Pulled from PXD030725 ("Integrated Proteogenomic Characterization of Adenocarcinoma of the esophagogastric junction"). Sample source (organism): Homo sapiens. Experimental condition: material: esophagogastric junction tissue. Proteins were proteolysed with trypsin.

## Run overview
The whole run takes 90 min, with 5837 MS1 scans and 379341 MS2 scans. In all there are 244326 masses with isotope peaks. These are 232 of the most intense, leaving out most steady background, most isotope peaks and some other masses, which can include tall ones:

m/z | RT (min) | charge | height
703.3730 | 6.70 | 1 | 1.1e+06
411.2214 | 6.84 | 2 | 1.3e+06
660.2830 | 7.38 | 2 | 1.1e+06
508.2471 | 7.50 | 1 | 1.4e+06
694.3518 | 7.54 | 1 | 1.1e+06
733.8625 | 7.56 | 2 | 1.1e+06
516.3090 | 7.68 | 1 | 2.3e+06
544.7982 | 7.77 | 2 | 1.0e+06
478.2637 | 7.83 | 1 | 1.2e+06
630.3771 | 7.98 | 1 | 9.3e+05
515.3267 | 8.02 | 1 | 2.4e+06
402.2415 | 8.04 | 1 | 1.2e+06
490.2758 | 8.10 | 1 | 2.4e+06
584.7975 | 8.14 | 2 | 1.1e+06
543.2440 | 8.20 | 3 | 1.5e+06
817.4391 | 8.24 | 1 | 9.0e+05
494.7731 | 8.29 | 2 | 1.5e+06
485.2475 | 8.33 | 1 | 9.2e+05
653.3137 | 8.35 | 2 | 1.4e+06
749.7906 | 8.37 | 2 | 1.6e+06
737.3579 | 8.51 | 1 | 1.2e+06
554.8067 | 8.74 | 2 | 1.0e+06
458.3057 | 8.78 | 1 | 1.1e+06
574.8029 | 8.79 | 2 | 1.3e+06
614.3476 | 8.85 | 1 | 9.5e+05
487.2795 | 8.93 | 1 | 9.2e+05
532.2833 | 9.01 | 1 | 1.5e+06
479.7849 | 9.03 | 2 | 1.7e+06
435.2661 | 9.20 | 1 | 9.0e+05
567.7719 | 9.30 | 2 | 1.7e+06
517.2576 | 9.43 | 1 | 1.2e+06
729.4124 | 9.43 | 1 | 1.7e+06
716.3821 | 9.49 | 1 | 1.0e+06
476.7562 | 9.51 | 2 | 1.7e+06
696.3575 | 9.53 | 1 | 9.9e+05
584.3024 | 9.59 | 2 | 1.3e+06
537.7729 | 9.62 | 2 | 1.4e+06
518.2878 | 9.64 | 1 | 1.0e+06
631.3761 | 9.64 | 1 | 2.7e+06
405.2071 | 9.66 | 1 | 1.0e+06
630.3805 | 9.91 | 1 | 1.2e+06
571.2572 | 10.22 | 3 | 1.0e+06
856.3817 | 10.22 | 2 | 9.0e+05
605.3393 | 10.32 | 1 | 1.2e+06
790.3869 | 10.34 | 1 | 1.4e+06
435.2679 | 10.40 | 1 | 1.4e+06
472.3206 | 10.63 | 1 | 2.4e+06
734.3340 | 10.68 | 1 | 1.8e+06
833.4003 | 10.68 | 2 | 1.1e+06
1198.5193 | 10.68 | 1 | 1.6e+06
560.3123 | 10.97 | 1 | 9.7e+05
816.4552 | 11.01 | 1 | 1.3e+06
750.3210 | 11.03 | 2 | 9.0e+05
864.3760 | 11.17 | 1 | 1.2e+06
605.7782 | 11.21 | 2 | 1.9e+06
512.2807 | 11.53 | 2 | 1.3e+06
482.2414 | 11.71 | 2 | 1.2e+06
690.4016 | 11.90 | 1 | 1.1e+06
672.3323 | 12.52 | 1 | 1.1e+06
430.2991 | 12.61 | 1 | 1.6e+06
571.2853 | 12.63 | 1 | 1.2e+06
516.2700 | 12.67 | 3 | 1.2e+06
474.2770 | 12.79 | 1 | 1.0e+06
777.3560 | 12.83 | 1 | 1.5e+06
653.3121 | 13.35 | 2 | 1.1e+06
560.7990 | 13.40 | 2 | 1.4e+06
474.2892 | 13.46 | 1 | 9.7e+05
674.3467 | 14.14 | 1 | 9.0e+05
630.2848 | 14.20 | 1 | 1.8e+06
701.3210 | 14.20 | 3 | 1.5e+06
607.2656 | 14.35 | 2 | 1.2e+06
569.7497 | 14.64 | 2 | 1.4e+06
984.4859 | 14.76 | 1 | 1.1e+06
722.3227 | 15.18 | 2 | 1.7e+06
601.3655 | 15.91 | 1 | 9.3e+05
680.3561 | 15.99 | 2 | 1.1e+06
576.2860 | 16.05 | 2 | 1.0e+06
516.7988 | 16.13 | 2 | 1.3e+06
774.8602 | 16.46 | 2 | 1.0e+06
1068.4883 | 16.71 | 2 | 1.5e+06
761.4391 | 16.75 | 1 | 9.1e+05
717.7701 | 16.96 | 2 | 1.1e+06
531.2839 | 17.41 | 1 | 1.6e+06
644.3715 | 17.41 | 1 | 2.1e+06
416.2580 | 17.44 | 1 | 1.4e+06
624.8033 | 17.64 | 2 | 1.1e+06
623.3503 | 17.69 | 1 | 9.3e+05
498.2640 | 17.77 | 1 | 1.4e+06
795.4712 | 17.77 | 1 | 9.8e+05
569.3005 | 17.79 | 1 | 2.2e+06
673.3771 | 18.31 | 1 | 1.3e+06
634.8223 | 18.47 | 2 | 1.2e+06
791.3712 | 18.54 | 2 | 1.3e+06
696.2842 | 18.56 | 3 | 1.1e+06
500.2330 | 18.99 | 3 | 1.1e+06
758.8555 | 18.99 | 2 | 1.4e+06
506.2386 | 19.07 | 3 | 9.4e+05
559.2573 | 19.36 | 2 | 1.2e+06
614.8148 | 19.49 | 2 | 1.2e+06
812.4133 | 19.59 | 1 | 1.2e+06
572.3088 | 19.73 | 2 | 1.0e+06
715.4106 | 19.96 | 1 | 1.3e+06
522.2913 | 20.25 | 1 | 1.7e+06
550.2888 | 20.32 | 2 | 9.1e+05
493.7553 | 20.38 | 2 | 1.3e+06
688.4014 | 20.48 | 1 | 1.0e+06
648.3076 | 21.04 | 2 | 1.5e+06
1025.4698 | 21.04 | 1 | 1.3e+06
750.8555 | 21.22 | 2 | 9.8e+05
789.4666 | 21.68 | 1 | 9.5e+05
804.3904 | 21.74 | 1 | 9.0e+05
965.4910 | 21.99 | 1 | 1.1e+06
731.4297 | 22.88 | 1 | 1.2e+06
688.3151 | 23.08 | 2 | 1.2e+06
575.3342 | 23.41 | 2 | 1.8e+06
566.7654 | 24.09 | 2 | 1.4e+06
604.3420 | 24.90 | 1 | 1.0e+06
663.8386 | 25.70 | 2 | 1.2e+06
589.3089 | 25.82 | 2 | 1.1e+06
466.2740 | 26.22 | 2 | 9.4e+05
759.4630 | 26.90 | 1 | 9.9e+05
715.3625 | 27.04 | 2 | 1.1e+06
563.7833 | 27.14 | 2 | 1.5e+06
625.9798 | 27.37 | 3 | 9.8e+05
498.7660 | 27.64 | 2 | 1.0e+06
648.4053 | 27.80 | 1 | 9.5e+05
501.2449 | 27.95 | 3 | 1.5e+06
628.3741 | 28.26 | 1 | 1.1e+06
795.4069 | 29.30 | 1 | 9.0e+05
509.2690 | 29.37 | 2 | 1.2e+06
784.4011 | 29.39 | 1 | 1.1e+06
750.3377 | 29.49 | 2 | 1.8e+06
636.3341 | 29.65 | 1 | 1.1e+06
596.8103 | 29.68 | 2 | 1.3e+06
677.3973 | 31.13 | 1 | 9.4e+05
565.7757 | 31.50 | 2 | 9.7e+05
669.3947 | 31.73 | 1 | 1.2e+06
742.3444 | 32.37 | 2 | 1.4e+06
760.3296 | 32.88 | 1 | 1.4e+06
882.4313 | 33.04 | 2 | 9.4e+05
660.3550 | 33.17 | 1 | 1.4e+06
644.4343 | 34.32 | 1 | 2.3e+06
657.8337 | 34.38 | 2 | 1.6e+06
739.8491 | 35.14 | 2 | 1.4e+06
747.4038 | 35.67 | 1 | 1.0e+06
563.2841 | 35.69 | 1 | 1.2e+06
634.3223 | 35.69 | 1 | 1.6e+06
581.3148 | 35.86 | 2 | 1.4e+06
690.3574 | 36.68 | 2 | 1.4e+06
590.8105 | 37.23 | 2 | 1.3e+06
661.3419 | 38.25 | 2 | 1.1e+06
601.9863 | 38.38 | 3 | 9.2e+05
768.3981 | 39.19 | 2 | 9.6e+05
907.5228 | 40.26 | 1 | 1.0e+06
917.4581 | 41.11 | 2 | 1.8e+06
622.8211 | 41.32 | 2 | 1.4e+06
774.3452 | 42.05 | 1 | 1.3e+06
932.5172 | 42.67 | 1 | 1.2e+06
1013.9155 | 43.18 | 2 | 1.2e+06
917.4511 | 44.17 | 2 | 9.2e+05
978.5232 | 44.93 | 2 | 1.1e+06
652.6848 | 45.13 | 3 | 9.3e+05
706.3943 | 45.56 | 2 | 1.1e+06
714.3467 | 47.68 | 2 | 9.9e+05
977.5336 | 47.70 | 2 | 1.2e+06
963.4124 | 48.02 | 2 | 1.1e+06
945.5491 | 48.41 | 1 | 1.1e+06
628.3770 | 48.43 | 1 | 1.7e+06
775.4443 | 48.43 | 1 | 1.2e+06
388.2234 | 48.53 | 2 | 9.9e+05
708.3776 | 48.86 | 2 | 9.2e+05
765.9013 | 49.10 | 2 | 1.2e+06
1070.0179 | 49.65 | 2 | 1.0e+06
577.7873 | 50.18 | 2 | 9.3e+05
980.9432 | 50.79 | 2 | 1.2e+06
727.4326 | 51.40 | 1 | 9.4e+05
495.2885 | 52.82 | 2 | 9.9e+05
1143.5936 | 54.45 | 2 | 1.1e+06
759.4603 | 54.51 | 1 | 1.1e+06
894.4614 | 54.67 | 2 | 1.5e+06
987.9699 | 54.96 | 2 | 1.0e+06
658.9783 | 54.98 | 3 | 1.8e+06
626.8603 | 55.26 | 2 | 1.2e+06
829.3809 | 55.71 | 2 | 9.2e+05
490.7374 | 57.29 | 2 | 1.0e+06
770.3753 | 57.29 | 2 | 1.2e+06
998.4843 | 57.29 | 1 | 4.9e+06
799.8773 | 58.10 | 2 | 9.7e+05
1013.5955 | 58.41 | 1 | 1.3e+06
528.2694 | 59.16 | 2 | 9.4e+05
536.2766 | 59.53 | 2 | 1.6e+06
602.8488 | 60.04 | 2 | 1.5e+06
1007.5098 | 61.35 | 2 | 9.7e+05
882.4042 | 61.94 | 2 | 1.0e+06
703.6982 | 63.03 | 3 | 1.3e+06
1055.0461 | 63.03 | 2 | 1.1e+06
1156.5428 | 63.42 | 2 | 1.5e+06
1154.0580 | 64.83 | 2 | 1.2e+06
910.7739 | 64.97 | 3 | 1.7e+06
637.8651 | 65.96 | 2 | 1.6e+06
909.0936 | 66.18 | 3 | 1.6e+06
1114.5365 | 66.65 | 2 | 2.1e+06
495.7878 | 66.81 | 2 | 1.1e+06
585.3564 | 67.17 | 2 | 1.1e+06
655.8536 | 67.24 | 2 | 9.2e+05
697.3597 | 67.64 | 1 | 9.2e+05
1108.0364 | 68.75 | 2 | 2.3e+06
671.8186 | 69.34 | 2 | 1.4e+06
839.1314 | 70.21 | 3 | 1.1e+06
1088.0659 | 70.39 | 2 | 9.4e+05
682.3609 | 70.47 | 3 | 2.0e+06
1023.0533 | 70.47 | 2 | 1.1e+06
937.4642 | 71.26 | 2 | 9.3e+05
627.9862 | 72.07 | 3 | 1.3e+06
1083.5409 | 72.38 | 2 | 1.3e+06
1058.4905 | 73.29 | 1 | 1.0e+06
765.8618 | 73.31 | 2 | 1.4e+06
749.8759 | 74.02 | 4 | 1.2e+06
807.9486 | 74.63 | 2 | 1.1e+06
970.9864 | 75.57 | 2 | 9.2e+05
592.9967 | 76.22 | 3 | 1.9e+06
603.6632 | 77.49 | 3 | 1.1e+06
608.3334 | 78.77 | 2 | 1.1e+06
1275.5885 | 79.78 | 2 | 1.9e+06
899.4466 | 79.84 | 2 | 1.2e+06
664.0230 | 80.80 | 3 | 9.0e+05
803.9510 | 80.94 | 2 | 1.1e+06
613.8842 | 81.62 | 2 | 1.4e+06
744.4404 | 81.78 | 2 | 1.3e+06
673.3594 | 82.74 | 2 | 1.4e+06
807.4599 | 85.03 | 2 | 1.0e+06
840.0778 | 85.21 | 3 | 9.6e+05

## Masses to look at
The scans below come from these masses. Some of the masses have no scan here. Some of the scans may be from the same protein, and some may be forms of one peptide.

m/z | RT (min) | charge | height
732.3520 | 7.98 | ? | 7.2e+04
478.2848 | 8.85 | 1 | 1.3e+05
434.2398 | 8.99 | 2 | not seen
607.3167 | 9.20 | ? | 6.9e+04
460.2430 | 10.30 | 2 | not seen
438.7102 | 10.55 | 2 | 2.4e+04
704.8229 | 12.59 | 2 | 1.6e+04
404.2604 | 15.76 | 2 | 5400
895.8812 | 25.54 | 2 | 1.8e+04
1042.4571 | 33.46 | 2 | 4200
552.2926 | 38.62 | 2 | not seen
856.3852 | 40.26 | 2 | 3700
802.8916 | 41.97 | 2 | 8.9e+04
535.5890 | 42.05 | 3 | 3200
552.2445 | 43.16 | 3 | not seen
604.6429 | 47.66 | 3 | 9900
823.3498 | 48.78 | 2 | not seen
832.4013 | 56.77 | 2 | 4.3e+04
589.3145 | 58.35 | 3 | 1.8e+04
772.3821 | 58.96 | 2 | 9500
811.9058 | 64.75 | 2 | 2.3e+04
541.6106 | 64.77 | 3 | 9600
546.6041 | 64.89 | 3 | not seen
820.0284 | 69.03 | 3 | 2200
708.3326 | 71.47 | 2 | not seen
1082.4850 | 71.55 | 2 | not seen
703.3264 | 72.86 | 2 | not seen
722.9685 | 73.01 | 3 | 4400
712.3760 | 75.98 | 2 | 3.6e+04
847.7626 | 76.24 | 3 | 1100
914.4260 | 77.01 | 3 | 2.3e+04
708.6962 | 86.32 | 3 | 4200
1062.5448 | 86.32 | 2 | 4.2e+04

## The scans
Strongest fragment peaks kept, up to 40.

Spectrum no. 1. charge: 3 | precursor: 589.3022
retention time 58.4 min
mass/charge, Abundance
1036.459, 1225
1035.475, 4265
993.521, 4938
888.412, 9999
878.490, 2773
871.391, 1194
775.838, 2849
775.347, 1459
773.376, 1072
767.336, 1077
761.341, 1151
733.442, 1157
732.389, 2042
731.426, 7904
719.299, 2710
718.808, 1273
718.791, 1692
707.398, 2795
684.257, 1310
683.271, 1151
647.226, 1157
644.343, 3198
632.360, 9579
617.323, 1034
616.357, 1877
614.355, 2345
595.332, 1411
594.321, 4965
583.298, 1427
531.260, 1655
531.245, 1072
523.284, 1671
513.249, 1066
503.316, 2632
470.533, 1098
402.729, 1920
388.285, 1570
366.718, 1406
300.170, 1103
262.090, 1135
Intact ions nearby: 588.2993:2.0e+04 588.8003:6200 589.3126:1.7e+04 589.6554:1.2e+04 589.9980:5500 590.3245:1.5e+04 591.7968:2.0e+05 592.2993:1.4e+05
Assigned peaks: {"y3": 388.285, "y4": 503.316, "y5": 632.360, "y6": 731.426, "y7": 878.490, "y8": 993.521, "b4": 531.260, "b5": 644.343, "b6": 773.376, "b7": 888.412, "b8": 1035.475, "y5-H2O": 614.355, "b4-H2O": 513.249, "b7-NH3": 871.391, "precursor-H2O(3+)": 583.298}
Best hit: KLC[Carbamidomethyl]ELEDFVEDLKK (confident)

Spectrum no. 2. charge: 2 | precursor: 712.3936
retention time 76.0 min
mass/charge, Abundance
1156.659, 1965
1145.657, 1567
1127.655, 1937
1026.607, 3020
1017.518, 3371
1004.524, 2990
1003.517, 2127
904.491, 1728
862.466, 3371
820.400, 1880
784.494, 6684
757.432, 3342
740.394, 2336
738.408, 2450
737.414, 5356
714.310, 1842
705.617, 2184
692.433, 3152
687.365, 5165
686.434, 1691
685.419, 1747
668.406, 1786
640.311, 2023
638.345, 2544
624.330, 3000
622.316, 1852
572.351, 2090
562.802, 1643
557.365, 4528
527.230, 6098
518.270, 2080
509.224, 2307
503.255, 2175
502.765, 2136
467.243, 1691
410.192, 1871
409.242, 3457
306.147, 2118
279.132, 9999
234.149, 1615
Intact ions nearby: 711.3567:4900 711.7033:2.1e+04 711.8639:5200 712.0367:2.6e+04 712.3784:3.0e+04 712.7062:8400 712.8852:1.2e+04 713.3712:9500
Assigned peaks: {"y2": 279.132, "y6": 687.365, "b6": 624.330, "b7": 737.414, "b11": 1145.657, "PPLT internal": 409.242}
Best hit: VIAPENLPPLTPY (leaning)

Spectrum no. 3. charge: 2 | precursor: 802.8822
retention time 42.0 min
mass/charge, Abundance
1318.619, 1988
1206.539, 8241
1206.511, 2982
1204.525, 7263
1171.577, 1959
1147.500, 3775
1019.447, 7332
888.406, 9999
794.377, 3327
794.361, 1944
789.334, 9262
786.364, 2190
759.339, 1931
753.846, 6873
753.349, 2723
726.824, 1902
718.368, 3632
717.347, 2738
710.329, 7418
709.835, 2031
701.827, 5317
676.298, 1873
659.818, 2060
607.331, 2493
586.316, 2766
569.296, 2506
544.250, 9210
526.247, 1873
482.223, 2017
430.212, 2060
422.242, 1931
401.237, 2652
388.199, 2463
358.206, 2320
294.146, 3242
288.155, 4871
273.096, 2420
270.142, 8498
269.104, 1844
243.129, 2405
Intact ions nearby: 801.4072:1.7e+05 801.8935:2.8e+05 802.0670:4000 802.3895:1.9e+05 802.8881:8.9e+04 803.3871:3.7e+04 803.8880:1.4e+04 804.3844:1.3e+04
Assigned peaks: {"y4": 544.250, "y6": 789.334, "y7": 888.406, "y8": 1019.447, "y9": 1147.500, "y10": 1204.525, "y12(2+)": 709.835, "y13(2+)": 753.349, "b3": 288.155, "b4": 401.237, "b6": 586.316, "b7": 717.347, "y4-H2O": 526.247, "b3-H2O": 270.142, "b6-NH3": 569.296, "precursor-NH3(2+)": 794.377, "MH internal": 269.104, "LGQM internal": 430.212}
Best hit: VSTLGQMVNMHMEK (confident)

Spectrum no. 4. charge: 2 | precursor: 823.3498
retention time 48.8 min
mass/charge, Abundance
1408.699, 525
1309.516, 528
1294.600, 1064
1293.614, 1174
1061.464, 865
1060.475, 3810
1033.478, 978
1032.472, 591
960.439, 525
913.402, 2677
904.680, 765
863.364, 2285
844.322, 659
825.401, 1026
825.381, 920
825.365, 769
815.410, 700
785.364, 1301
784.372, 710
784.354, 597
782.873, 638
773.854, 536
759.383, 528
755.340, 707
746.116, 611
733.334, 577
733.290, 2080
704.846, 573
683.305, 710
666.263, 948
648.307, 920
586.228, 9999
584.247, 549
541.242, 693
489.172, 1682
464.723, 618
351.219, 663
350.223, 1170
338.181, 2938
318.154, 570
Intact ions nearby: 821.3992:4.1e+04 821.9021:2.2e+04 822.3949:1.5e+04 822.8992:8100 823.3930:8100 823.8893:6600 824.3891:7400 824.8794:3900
Assigned peaks: {"y2": 338.181, "y3": 489.172, "y4": 586.228, "y5": 733.290, "b7": 784.354, "b8": 913.402, "b9": 1060.475, "y6-H2O": 844.322, "b3-H2O": 318.154, "a9": 1032.472}
Best hit: TPHGDYIEFPC[Trioxidation]YR (tentative)

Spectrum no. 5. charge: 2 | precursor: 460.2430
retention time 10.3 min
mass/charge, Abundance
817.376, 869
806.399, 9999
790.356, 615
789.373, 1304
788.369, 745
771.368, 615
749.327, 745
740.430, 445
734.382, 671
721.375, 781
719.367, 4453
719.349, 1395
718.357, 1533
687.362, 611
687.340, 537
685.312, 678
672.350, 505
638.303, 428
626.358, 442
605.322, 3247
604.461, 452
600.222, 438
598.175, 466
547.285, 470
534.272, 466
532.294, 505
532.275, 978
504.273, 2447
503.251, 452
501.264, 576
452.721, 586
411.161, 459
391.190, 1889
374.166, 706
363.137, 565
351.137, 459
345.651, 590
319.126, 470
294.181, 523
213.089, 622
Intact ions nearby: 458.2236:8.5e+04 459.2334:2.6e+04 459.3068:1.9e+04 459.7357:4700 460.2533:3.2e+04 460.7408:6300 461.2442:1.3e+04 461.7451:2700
Assigned peaks: {"y3": 391.190, "y4": 504.273, "y5": 605.322, "y6": 719.367, "y7": 806.399, "y3-NH3": 374.166, "y7-NH3": 789.373}
Best hit: ISNTISER (confident)

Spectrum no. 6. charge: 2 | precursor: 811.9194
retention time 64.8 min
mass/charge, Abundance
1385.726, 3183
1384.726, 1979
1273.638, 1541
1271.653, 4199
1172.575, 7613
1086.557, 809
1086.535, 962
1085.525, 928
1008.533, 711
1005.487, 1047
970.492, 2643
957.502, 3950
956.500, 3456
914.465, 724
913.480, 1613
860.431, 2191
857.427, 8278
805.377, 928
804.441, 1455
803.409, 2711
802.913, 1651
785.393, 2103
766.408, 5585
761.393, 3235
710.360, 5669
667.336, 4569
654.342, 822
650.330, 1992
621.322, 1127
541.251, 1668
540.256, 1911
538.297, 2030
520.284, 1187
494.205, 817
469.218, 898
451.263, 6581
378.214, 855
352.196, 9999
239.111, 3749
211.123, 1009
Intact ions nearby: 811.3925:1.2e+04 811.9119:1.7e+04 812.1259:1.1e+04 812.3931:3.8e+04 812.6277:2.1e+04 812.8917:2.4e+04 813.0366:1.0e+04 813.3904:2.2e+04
Assigned peaks: {"y3": 469.218, "y4": 540.256, "y6": 710.360, "y7": 857.427, "y8": 956.500, "y9": 1085.525, "y10": 1172.575, "y11": 1271.653, "y12": 1384.726, "y13(2+)": 761.393, "b2": 239.111, "b3": 352.196, "b4": 451.263, "b5": 538.297, "b6": 667.336, "b7": 766.408, "b8": 913.480, "b9": 970.492, "b5-H2O": 520.284, "a2": 211.123, "precursor-H2O(2+)": 802.913, "precursor-NH3(2+)": 803.409, "y8 M+1": 957.502, "y9 M+1": 1086.535, "y12 M+1": 1385.726}
Best hit: THLVSEVFGIAMYR (confident)

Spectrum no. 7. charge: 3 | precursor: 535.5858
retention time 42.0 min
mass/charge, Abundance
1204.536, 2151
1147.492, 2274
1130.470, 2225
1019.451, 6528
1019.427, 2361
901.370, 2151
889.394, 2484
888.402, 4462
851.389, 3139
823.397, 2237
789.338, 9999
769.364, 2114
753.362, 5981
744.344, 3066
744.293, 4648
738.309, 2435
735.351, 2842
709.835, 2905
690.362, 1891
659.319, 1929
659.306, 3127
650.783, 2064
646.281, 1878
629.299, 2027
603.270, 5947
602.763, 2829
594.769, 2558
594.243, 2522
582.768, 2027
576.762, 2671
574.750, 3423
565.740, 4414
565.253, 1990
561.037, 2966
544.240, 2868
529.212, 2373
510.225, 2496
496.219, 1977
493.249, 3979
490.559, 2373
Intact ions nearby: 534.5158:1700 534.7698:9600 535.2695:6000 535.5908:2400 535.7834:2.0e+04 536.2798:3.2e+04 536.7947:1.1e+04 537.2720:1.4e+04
Same neutral mass as scan 3, at another charge and at about the same time. Shared peaks include that scan's y6, y7, y8, y9, y10, y12(2+) and y13(2+).
Assigned peaks: {"y6": 789.338, "y7": 888.402, "y8": 1019.451, "y8(2+)": 510.225, "y9": 1147.492, "y10": 1204.536, "y10(2+)": 602.763, "y11(2+)": 659.306, "y12(2+)": 709.835, "y13(2+)": 753.362, "y9-NH3": 1130.470, "y9-H2O(2+)": 565.253, "y9-NH3(2+)": 565.740, "y10-NH3(2+)": 594.243, "y11-NH3(2+)": 650.783, "y13-H2O(2+)": 744.344}
Best hit: VSTLGQMVNMHMEK (confident)

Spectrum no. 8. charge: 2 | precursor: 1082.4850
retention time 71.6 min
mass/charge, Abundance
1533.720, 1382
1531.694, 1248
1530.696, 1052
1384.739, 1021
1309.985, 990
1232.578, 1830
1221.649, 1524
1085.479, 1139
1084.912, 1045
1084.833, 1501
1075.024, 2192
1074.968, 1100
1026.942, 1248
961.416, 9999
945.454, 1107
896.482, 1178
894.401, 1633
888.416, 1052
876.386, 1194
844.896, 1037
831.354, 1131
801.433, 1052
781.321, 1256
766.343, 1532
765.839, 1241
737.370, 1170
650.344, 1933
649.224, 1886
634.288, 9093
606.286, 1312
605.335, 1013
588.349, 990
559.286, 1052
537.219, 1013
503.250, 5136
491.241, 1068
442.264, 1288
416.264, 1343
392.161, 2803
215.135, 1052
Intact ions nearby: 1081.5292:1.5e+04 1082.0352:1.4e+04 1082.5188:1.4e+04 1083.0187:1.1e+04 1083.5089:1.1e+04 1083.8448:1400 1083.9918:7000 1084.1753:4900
Assigned peaks: {"y3": 416.264, "y12": 1530.696, "y12(2+)": 765.839, "y13(2+)": 831.354, "y15(2+)": 961.416, "b4": 503.250, "b5": 634.288, "b7": 894.401, "b7-H2O": 876.386, "PYM internal": 392.161, "PYMPYE internal": 781.321, "y12(2+) M+1": 766.343, "y12 M+1": 1531.694}
Best hit: IEPYMPYEFTC[Carbamidomethyl]EGMLQR (fairly confident)

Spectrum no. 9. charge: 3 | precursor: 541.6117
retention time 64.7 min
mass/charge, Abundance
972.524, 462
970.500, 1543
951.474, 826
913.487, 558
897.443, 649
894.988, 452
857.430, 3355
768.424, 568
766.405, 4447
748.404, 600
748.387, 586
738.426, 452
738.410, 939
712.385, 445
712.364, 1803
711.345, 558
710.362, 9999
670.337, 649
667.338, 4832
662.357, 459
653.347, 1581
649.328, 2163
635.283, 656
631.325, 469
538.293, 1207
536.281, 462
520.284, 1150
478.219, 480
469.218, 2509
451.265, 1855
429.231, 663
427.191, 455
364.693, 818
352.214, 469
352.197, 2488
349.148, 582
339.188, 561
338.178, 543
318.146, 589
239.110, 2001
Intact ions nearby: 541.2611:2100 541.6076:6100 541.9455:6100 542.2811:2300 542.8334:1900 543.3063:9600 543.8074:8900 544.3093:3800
Same neutral mass as scan 6, in a different charge state and at about the same time. Recurring here: scan 6's b5, b6, b7, b8, b9, y3, y6 and y7.
Assigned peaks: {"y2": 338.178, "y3": 469.218, "y5": 653.347, "y6": 710.362, "y7": 857.430, "b2": 239.110, "b3": 352.197, "b4": 451.265, "b5": 538.293, "b6": 667.338, "b7": 766.405, "b8": 913.487, "b9": 970.500, "b5-H2O": 520.284, "b6-H2O": 649.328, "b7-H2O": 748.404, "a7": 738.410, "LVSE internal": 429.231}
Best hit: THLVSEVFGIAMYR (confident)

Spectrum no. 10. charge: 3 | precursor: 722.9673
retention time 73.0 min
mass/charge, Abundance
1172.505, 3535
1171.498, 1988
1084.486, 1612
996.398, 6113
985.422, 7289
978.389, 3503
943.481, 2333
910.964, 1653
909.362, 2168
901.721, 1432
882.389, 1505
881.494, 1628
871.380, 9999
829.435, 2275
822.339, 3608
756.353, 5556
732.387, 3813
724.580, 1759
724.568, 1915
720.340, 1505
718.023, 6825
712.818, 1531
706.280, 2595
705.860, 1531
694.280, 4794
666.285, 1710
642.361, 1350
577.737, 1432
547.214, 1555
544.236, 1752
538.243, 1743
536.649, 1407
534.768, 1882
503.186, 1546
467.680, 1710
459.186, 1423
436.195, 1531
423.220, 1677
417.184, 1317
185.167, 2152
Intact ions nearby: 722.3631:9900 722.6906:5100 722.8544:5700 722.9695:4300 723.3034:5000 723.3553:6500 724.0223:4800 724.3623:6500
Assigned peaks: {"y3": 423.220, "y4": 538.243, "y6": 756.353, "y7": 871.380, "y7(2+)": 436.195, "y8": 985.422, "y9": 1171.498, "b4": 547.214, "b5": 694.280, "b6": 822.339, "b7": 909.362, "b8": 996.398, "b11(2+)": 706.280, "y9-NH3(2+)": 577.737, "b8-H2O": 978.389, "a5": 666.285, "SWND internal": 503.186}
Best hit: FMHMFQSSWNDFADFEK (confident)

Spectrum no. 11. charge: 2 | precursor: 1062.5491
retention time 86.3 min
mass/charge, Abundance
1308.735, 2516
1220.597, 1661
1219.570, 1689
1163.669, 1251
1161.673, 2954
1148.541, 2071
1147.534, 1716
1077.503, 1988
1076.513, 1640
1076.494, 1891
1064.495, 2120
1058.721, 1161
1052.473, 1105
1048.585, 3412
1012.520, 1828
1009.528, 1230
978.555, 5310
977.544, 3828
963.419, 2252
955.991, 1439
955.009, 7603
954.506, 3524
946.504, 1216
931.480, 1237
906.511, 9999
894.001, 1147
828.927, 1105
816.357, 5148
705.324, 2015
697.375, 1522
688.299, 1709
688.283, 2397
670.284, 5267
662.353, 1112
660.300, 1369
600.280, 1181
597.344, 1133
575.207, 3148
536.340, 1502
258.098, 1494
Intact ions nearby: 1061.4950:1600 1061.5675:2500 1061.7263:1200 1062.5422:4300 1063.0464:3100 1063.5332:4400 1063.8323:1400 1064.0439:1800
Assigned peaks: {"y4": 536.340, "y7": 906.511, "y8": 977.544, "y9": 1048.585, "y10": 1161.673, "y11": 1308.735, "y16(2+)": 954.506, "b5": 575.207, "b6": 688.299, "b7": 816.357, "b8": 963.419, "b9": 1076.513, "b10": 1147.534, "b6-H2O": 670.284, "a6": 660.300, "PIC[Carbamidomethyl]LL internal": 597.344, "PC[Carbamidomethyl]TLQ internal": 600.280, "y16(2+) M+1": 955.009, "b10 M+1": 1148.541}
Best hit: TDPC[Carbamidomethyl]TLQFLAAPIC[Carbamidomethyl]LLYK (confident)

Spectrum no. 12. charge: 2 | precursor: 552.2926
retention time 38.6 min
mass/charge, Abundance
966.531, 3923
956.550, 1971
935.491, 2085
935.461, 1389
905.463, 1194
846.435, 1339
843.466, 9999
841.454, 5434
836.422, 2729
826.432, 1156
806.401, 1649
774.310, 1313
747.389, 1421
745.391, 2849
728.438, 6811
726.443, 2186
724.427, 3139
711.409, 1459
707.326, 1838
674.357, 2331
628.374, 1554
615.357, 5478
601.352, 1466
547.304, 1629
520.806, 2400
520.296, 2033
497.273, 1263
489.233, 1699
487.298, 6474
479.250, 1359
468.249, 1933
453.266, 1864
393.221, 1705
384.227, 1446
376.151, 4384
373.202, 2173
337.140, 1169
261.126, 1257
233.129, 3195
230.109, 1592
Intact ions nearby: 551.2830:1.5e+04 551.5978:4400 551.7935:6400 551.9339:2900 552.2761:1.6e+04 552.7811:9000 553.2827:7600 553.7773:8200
Assigned peaks: {"y5": 487.298, "y6": 615.357, "y7": 728.438, "y8": 843.466, "y9": 956.550, "b2": 261.126, "b3": 376.151, "b4": 489.233, "y7-NH3": 711.409, "y8-NH3": 826.432, "a2": 233.129, "precursor-CH4SO(2+)": 520.296}
Best hit: M[Oxidation]LDLQGAALR (confident)

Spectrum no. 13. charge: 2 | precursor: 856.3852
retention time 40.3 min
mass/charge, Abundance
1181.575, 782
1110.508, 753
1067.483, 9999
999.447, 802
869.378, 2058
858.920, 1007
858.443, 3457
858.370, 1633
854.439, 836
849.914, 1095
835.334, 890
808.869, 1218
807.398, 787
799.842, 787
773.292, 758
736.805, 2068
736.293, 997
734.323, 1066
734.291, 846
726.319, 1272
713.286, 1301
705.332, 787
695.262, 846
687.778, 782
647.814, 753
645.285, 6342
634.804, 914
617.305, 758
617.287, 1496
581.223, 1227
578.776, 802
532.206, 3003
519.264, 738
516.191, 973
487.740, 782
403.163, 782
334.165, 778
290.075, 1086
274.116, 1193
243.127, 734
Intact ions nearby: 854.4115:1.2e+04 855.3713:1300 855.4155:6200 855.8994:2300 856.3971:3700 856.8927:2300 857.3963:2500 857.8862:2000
Assigned peaks: {"y5": 713.286, "y7": 869.378, "y9": 1067.483, "y13(2+)": 799.842, "b4": 532.206, "b5": 645.285, "y12-H2O(2+)": 726.319, "EC[Carbamidomethyl]L internal": 403.163}
Best hit: LEEC[Carbamidomethyl]LPTGVYEC[Carbamidomethyl]NK (fairly confident)

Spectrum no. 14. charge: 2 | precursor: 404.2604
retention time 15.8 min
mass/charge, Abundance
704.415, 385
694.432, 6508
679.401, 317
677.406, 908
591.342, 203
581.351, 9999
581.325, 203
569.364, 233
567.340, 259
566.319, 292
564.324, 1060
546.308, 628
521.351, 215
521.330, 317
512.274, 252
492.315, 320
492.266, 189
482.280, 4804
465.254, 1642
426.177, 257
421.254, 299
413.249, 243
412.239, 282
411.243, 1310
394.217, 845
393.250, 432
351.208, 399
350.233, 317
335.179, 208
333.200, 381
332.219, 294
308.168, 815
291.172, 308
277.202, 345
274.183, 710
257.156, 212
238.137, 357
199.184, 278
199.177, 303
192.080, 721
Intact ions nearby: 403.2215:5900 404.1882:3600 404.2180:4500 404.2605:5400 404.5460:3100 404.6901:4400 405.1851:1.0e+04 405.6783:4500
Assigned peaks: {"y2": 274.183, "y3": 411.243, "y4": 482.280, "y5": 581.351, "y6": 694.432, "y2-NH3": 257.156, "y3-NH3": 394.217, "y4-NH3": 465.254, "y5-NH3": 564.324, "y6-NH3": 677.406, "a2": 199.177, "VAH internal": 308.168, "LVAH internal": 421.254}
Best hit: LLVAHVR (confident)

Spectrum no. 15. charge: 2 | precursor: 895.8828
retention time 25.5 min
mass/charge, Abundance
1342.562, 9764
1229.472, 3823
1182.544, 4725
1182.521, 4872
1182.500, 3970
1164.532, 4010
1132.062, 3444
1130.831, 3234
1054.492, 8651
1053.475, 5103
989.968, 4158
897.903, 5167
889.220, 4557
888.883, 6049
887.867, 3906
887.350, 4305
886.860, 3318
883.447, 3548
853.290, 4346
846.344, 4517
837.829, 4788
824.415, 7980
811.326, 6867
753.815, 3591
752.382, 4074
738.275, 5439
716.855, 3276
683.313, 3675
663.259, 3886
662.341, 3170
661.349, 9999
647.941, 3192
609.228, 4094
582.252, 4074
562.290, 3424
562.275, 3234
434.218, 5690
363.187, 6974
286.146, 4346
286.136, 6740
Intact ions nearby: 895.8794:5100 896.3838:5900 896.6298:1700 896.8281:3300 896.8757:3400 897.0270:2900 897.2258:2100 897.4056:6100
Assigned peaks: {"y3": 363.187, "y4": 434.218, "y5": 562.290, "y6": 661.349, "y7": 824.415, "y9": 1053.475, "y10": 1182.521, "y11": 1342.562, "y14(2+)": 846.344, "b3": 286.136, "b5": 609.228, "b6": 738.275, "b7": 853.290, "b10": 1229.472, "y10-H2O": 1164.532, "y11-NH3(2+)": 663.259, "y14-NH3(2+)": 837.829, "precursor-H2O(2+)": 886.860, "precursor-NH3(2+)": 887.350}
Best hit: VADYC[Carbamidomethyl]EDNYVQATDK (confident)

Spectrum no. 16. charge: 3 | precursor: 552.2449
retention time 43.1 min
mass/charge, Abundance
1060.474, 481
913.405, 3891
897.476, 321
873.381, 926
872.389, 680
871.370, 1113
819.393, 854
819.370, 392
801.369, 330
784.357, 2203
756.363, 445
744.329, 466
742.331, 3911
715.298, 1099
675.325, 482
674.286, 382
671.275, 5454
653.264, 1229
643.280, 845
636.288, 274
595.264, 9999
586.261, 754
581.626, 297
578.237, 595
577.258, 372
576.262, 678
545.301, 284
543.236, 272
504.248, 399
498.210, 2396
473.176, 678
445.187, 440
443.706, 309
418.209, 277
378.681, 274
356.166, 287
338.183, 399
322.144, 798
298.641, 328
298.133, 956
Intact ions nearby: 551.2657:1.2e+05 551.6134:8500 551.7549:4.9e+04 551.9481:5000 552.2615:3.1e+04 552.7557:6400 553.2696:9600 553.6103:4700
Assigned peaks: {"y2": 338.183, "y3": 498.210, "y4": 595.264, "y4(2+)": 298.133, "y5": 742.331, "y6": 871.370, "b6": 671.275, "b7": 784.357, "b8": 913.405, "b9": 1060.474, "y4-NH3": 578.237, "b6-H2O": 653.264, "a6": 643.280, "a7": 756.363, "HGDY internal": 473.176}
Best hit: TPHGDYIEFPC[Carbamidomethyl]YR (confident)

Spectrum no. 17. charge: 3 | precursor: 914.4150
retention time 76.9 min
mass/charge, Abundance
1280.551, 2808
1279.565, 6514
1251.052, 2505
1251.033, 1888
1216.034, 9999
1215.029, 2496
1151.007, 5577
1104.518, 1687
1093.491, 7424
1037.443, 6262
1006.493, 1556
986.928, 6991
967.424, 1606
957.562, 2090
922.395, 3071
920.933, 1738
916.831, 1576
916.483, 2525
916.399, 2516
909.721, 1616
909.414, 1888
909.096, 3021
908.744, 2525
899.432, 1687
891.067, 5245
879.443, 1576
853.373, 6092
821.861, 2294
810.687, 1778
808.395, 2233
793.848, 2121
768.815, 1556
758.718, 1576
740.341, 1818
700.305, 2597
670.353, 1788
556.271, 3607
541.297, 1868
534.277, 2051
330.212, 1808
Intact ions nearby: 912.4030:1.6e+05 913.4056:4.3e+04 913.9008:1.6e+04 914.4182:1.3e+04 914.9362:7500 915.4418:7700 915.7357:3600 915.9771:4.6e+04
Assigned peaks: {"y7": 808.395, "y11(2+)": 700.305, "y13(2+)": 821.861, "y18(2+)": 1093.491, "y19(2+)": 1151.007, "y20(2+)": 1215.029, "b6": 556.271, "b9": 899.432, "b14(2+)": 740.341, "b17(2+)": 967.424, "precursor-NH3(3+)": 908.744}
Best hit: ALGAQDLTEAEGWHFFC[Carbamidomethyl]FQGEATR (fairly confident)

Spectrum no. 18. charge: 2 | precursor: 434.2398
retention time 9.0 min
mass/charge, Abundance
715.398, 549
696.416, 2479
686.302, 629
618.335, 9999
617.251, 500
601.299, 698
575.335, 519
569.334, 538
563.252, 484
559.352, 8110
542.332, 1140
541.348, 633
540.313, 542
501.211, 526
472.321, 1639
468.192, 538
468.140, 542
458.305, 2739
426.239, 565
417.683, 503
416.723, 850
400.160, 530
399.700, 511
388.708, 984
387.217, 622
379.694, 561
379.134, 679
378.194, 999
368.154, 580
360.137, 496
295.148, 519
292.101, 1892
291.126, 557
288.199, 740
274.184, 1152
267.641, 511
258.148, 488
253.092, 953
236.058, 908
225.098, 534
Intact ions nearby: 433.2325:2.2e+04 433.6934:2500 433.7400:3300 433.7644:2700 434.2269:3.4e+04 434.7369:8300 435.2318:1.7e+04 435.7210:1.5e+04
Assigned peaks: {"y2": 288.199, "y4": 472.321, "y5": 559.352, "y6": 696.416, "y5-H2O": 541.348, "y5-NH3": 542.332, "b3-NH3": 292.101, "b4-NH3": 379.134, "b5-H2O(2+)": 225.098, "b6-NH3": 563.252}
Best hit: GNHSALLR (confident)

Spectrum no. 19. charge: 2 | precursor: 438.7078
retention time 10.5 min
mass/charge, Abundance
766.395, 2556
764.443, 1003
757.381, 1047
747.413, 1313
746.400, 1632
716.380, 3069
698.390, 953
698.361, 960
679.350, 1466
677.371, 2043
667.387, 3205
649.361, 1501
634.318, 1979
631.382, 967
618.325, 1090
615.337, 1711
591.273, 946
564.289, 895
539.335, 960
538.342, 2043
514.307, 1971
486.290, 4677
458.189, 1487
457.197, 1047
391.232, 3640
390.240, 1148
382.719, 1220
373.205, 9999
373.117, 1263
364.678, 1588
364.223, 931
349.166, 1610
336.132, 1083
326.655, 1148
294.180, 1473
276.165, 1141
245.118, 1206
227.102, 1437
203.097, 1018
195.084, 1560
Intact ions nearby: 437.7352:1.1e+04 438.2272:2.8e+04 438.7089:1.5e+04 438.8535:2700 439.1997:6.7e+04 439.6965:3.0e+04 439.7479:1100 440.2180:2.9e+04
Assigned peaks: {"y3": 373.205, "y4": 486.290, "y5": 615.337, "y6": 716.380, "y6-H2O": 698.361, "b3-H2O": 373.117}
Best hit: C[Carbamidomethyl]TELPEK (fairly confident)

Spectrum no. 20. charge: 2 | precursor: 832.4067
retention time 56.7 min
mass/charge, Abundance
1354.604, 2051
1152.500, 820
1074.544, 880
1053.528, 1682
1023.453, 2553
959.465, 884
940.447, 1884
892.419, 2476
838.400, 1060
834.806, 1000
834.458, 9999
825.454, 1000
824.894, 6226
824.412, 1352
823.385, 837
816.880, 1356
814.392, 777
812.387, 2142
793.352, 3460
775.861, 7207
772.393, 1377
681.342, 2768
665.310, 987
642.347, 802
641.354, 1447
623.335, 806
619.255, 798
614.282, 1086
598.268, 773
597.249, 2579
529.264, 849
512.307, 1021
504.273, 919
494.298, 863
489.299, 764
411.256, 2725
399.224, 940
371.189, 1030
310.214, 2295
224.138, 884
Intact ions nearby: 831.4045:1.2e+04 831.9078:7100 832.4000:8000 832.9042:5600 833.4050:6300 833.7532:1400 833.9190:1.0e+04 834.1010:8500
Assigned peaks: {"y4": 504.273, "y6": 793.352, "y7": 892.419, "y8": 1023.453, "y9": 1152.500, "y11": 1354.604, "y13(2+)": 775.861, "b3": 310.214, "b4": 411.256, "b5": 512.307, "b6": 641.354, "b7": 772.393, "b5-H2O": 494.298, "b6-H2O": 623.335, "precursor-H2O(2+)": 823.385, "PVTT internal": 399.224}
Best hit: LPVTTEMVEC[Carbamidomethyl]SLER (confident)

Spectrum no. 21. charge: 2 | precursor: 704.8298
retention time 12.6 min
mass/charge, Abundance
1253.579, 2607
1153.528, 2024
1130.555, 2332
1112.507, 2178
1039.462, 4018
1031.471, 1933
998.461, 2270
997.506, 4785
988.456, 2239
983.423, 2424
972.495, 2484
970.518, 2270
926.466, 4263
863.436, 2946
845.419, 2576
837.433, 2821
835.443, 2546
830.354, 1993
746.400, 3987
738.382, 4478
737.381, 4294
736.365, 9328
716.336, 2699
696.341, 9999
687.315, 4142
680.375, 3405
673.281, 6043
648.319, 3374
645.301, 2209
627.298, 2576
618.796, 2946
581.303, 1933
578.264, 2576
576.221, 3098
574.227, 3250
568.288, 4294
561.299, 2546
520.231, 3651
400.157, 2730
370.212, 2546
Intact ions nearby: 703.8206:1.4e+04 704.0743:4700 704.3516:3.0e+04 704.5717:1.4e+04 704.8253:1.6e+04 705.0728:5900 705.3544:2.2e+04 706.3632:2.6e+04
Assigned peaks: {"y3": 370.212, "y6": 736.365, "y7": 835.443, "y8": 972.495, "b5": 574.227, "b6": 673.281, "b9": 1039.462, "b9(2+)": 520.231, "b11": 1253.579, "b11(2+)": 627.298, "y5-H2O": 581.303, "b11-NH3(2+)": 618.796, "a6": 645.301}
Best hit: SSDFHVHQTITH (leaning)

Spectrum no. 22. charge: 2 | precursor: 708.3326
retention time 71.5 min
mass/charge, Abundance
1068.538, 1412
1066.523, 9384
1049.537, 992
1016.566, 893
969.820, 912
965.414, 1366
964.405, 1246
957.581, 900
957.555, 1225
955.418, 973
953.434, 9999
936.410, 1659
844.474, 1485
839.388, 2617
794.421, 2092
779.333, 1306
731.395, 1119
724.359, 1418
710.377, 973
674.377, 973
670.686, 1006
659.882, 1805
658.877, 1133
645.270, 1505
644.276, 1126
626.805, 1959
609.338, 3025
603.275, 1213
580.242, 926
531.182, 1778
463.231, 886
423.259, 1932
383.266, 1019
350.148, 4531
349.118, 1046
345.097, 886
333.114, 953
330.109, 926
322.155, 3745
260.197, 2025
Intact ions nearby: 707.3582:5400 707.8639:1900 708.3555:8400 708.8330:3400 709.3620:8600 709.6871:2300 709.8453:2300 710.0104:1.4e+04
Assigned peaks: {"y2": 260.197, "y3": 423.259, "y4": 609.338, "y5": 724.359, "y6": 839.388, "y7": 953.434, "y8": 1066.523, "y9(2+)": 626.805, "b2": 350.148, "b3": 463.231, "y7-NH3": 936.410, "a2": 322.155, "NDDW internal": 531.182}
Best hit: YWLNDDWYLK (confident)

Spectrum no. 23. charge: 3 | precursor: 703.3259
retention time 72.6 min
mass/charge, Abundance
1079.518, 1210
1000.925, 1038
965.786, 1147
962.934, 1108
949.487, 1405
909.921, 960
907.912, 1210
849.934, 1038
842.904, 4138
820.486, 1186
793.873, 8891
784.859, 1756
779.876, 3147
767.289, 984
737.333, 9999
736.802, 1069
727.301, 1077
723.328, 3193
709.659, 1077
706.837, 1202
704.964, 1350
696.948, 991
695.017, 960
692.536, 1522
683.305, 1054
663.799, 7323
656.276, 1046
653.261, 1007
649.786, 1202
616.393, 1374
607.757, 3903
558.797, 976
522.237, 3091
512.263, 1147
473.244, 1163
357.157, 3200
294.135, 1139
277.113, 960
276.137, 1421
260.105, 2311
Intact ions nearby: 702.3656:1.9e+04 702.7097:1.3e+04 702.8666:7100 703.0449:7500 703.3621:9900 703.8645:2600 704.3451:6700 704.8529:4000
Assigned peaks: {"y4": 522.237, "b12(2+)": 663.799, "b13(2+)": 737.333, "b14(2+)": 793.873, "PMQ internal": 357.157}
Best hit: KVEAAHC[Carbamidomethyl]AAC[Carbamidomethyl]DLFIPMQF (tentative)

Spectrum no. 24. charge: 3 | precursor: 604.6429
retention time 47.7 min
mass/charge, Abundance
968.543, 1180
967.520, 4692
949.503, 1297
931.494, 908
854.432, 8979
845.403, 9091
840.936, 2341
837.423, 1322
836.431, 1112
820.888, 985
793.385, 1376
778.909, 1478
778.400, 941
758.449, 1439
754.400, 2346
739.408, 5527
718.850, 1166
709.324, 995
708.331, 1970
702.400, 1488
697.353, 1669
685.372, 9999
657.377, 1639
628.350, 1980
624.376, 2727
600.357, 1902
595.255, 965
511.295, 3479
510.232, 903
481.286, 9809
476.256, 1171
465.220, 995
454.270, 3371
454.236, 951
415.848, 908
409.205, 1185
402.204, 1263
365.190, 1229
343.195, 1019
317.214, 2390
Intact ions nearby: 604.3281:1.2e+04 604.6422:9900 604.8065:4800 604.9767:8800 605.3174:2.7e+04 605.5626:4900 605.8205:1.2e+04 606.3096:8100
Assigned peaks: {"y3": 317.214, "y4": 454.270, "y5": 511.295, "y6": 624.376, "y7": 739.408, "y8": 854.432, "y9": 967.520, "b4": 481.286, "b5": 628.350, "b6": 685.372, "b6(2+)": 343.195, "b7": 845.403, "y8-H2O": 836.431, "y8-NH3": 837.423, "y9-H2O": 949.503, "a5": 600.357, "a6": 657.377, "IGHG internal": 365.190}
Best hit: RPLNFGC[Carbamidomethyl]LDDIGHGIK (confident)

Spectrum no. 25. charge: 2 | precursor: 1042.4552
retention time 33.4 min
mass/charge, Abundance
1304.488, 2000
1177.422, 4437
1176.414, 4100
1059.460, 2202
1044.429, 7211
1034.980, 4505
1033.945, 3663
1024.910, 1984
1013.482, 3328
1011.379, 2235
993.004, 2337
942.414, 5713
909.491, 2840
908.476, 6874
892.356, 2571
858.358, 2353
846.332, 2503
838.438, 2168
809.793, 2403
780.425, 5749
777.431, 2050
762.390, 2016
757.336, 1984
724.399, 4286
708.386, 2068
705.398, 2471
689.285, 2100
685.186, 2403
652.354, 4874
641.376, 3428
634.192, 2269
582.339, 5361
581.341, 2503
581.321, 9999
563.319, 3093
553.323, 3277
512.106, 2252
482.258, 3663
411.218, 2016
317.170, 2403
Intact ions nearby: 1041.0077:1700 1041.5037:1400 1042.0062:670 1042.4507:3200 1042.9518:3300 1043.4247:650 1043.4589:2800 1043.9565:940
Assigned peaks: {"y10": 1176.414, "y12": 1304.488, "y17(2+)": 858.358, "y19(2+)": 942.414, "b5": 482.258, "b6": 581.321, "b7": 652.354, "b9": 780.425, "b11": 908.476, "b6-H2O": 563.319, "b8-H2O": 705.398, "precursor-NH3(2+)": 1033.945, "y10 M+1": 1177.422}
Best hit: EAPALVAAGGAPEDDEEDDGR (fairly confident)

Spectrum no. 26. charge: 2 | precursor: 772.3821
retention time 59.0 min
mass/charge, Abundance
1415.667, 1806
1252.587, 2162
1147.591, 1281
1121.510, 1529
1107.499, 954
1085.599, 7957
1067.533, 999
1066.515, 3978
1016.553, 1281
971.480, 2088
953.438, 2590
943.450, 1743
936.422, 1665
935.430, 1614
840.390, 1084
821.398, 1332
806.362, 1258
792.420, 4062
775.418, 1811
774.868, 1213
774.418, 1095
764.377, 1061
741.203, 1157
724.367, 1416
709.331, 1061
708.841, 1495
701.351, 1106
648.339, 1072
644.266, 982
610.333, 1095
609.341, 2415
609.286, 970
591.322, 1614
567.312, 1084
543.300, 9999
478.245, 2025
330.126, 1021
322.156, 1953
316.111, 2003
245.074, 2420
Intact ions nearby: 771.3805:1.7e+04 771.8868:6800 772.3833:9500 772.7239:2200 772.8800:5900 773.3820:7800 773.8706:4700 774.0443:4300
Compared with scan 22, this peptide measures about 128.10 Da heavier. Recurring here: scan 22's y4, y5, y7 and y8. Moved by the same mass: that scan's b2 to 478.245 (b3 here), b3 to 591.322 (b4 here).
Assigned peaks: {"y4": 609.341, "y5": 724.367, "y7": 953.438, "y8": 1066.515, "y9": 1252.587, "y10": 1415.667, "b3": 478.245, "b4": 591.322, "b7": 935.430, "b8": 1121.510, "y6-H2O": 821.398, "y7-NH3": 936.422}
Best hit: KYWLNDDWYLK (confident)

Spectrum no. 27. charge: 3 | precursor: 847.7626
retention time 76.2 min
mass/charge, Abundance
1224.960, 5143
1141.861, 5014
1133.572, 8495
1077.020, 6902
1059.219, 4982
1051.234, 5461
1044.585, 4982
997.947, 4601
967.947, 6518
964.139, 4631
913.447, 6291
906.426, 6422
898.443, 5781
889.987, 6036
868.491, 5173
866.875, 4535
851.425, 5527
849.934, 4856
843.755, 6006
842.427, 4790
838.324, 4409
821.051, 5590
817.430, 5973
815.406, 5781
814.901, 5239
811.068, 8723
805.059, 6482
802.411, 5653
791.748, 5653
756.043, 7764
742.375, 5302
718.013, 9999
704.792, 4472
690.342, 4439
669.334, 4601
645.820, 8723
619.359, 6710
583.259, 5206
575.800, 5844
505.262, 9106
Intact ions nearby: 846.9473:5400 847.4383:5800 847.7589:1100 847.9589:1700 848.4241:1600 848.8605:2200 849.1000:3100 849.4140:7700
Assigned peaks: {"y8": 842.427, "y9": 913.447, "y19(3+)": 718.013, "b4": 505.262, "b7": 868.491, "b13(2+)": 814.901, "b13(2+) M+1": 815.406}
Best hit: IYLDIIHTYMEVHATVYGSSTK (tentative)

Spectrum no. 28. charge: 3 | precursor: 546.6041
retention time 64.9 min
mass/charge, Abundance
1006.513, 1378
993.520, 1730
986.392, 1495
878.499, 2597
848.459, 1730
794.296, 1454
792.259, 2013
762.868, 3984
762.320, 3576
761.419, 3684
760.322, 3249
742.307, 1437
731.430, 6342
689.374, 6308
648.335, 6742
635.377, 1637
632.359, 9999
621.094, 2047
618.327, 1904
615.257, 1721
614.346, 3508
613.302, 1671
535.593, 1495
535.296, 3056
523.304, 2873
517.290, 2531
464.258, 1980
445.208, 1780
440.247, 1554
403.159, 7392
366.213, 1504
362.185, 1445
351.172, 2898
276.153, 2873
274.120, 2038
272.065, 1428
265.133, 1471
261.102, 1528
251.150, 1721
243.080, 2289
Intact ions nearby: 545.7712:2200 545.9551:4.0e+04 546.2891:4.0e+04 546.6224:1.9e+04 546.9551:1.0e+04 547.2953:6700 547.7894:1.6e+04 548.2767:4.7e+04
Relative to scan 1, the neutral mass is about 128.09 Da lighter. Recurring here: scan 1's y5, y6, y7 and y8. Moved by the same mass: scan 1's b4 to 403.159 (b3 here), b7 to 760.322 (b6 here).
Assigned peaks: {"y5": 632.359, "y6": 731.430, "y6(2+)": 366.213, "y7": 878.499, "y8": 993.520, "y10(2+)": 618.327, "y12(2+)": 762.868, "b2": 274.120, "b3": 403.159, "b6": 760.322, "y5-H2O": 614.346, "b6-H2O": 742.307}
Best hit: LC[Carbamidomethyl]ELEDFVEDLKK (confident)
Apparently also in the isolation window: NVHLAPGWLMQLEK, 3+, precursor 545.95. Ions: y2 276.153, b4 464.258, b5 535.296, y5 648.335, b7 689.374, y6 761.419

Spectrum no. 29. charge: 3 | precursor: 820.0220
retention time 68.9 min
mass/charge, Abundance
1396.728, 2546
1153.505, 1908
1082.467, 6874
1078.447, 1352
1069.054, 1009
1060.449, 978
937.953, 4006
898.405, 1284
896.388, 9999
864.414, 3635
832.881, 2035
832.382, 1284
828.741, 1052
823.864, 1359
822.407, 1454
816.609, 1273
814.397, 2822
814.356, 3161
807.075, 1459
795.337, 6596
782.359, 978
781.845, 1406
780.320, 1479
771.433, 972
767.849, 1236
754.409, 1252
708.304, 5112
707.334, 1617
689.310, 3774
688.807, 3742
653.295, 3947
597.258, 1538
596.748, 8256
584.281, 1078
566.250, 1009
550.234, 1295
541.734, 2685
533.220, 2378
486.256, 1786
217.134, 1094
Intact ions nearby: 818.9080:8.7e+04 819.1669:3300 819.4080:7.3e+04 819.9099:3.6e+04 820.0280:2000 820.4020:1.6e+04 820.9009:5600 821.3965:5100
Assigned peaks: none
Best hit: unassigned

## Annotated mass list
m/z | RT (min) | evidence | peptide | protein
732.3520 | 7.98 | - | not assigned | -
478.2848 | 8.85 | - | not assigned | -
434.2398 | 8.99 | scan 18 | GNHSALLR | ABI3
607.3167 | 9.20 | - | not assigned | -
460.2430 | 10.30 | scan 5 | ISNTISER | ALOX5
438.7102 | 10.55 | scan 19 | C[Carbamidomethyl]TELPEK | ALOX5
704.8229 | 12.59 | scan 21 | SSDFHVHQTITH (uncertain) | ALOX5, if the peptide is right
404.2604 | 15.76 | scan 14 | LLVAHVR | ALOX5
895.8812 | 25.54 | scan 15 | VADYC[Carbamidomethyl]EDNYVQATDK | ABI3
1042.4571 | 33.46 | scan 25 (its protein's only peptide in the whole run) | EAPALVAAGGAPEDDEEDDGR | DENND6A (rests on one peptide)
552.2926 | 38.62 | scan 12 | M[Oxidation]LDLQGAALR | ABI3
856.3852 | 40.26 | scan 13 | LEEC[Carbamidomethyl]LPTGVYEC[Carbamidomethyl]NK | SETDB1
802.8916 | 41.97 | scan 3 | VSTLGQMVNMHMEK | ABI3
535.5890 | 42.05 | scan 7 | VSTLGQMVNMHMEK | ABI3
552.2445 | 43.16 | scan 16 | TPHGDYIEFPC[Carbamidomethyl]YR | ALOX5
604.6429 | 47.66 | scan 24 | RPLNFGC[Carbamidomethyl]LDDIGHGIK | ABI3
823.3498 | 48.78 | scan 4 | TPHGDYIEFPC[Trioxidation]YR (only a guess) | ALOX5, if the peptide is right
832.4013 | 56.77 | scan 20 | LPVTTEMVEC[Carbamidomethyl]SLER | ALOX5
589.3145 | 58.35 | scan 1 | KLC[Carbamidomethyl]ELEDFVEDLKK | KIAA1217
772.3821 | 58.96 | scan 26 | KYWLNDDWYLK | ALOX5
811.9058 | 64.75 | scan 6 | THLVSEVFGIAMYR | ALOX5
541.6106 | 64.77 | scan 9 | THLVSEVFGIAMYR | ALOX5
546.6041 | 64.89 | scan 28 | LC[Carbamidomethyl]ELEDFVEDLKK | KIAA1217
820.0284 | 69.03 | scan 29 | not assigned | -
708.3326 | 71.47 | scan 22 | YWLNDDWYLK | ALOX5
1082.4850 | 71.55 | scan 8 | IEPYMPYEFTC[Carbamidomethyl]EGMLQR | MGAT5
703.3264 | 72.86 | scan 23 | KVEAAHC[Carbamidomethyl]AAC[Carbamidomethyl]DLFIPMQF (uncertain) | AKAP8L, if the peptide is right
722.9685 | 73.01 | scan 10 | FMHMFQSSWNDFADFEK | ALOX5
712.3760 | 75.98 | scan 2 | VIAPENLPPLTPY (uncertain) | ABI3, if the peptide is right
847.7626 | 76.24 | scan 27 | IYLDIIHTYMEVHATVYGSSTK (uncertain) | MGAT5, if the peptide is right
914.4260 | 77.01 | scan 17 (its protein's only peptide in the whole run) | ALGAQDLTEAEGWHFFC[Carbamidomethyl]FQGEATR | SAT2 (rests on one peptide)
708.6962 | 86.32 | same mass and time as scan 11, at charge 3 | TDPC[Carbamidomethyl]TLQFLAAPIC[Carbamidomethyl]LLYK | ALOX5
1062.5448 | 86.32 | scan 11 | TDPC[Carbamidomethyl]TLQFLAAPIC[Carbamidomethyl]LLYK | ALOX5

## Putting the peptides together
- Scans 1 and 28: 2 peptides of Sickle tail protein homolog (KIAA1217, Q5T5P2). These scans cover residues 724-737 of its 1943 residues.
- Scans 3, 7, 12, 15, 18 and 24: 5 peptides of ABI gene family member 3 (ABI3, Q9P2A4). These scans cover residues 21-43, 75-84, 90-103 and 139-154 of its 366 residues. Scan 2 may belong here too.
- Scans 5, 6, 9, 10, 11, 14, 16, 19, 20, 22 and 26: 10 peptides of Polyunsaturated fatty acid 5-lipoxygenase (ALOX5, P09917). These scans cover residues 74-84, 90-102, 194-210, 215-222, 249-269, 298-315, 372-385 and 396-402 of its 674 residues. Scans 4 and 21 may belong here too.